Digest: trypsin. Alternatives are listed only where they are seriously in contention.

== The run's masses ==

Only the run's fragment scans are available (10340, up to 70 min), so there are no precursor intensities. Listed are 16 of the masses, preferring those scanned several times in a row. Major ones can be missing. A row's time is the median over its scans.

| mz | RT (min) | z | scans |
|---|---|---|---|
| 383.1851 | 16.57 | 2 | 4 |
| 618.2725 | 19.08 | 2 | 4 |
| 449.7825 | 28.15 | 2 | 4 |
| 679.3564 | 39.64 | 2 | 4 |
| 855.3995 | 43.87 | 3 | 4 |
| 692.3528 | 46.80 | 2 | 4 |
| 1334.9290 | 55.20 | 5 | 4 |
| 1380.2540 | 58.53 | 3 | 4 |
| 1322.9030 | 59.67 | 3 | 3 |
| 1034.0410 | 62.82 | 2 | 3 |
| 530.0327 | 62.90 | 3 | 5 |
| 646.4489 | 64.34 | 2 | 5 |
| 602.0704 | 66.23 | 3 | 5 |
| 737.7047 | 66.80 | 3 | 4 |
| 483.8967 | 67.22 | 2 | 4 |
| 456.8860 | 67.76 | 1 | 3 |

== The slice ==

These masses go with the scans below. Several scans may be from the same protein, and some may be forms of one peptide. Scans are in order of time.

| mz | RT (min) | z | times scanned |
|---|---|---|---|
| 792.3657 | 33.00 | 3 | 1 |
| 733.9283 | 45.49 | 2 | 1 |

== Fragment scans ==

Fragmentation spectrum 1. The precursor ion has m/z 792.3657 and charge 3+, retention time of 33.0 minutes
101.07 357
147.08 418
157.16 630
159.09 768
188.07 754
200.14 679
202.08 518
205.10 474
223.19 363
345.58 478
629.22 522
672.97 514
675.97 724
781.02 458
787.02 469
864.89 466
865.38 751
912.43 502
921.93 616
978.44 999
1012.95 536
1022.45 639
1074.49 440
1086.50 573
Top candidate: GSAQEQSRDGSRHPTSHHEDR via the M+1 peak - weak
Peak labels: 978.44 y8, 101.07 imm(Q)

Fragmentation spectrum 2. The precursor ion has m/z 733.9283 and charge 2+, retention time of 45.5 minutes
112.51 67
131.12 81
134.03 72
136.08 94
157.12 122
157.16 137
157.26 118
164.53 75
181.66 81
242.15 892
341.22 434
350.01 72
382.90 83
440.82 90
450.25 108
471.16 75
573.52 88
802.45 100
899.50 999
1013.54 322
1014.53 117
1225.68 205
Top candidate: IQVLNPPSVMLQK - strong
Peak labels: 899.50 y8, 242.15 b2, 341.22 b3, 1013.54 y9, 1225.68 y11, 450.25 y8++, 802.45 y7

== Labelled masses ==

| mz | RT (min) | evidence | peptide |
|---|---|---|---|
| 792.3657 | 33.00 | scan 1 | GSAQEQSRDGSRHPTSHHEDR via the M+1 peak (only a guess) |
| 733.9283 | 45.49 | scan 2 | IQVLNPPSVMLQK |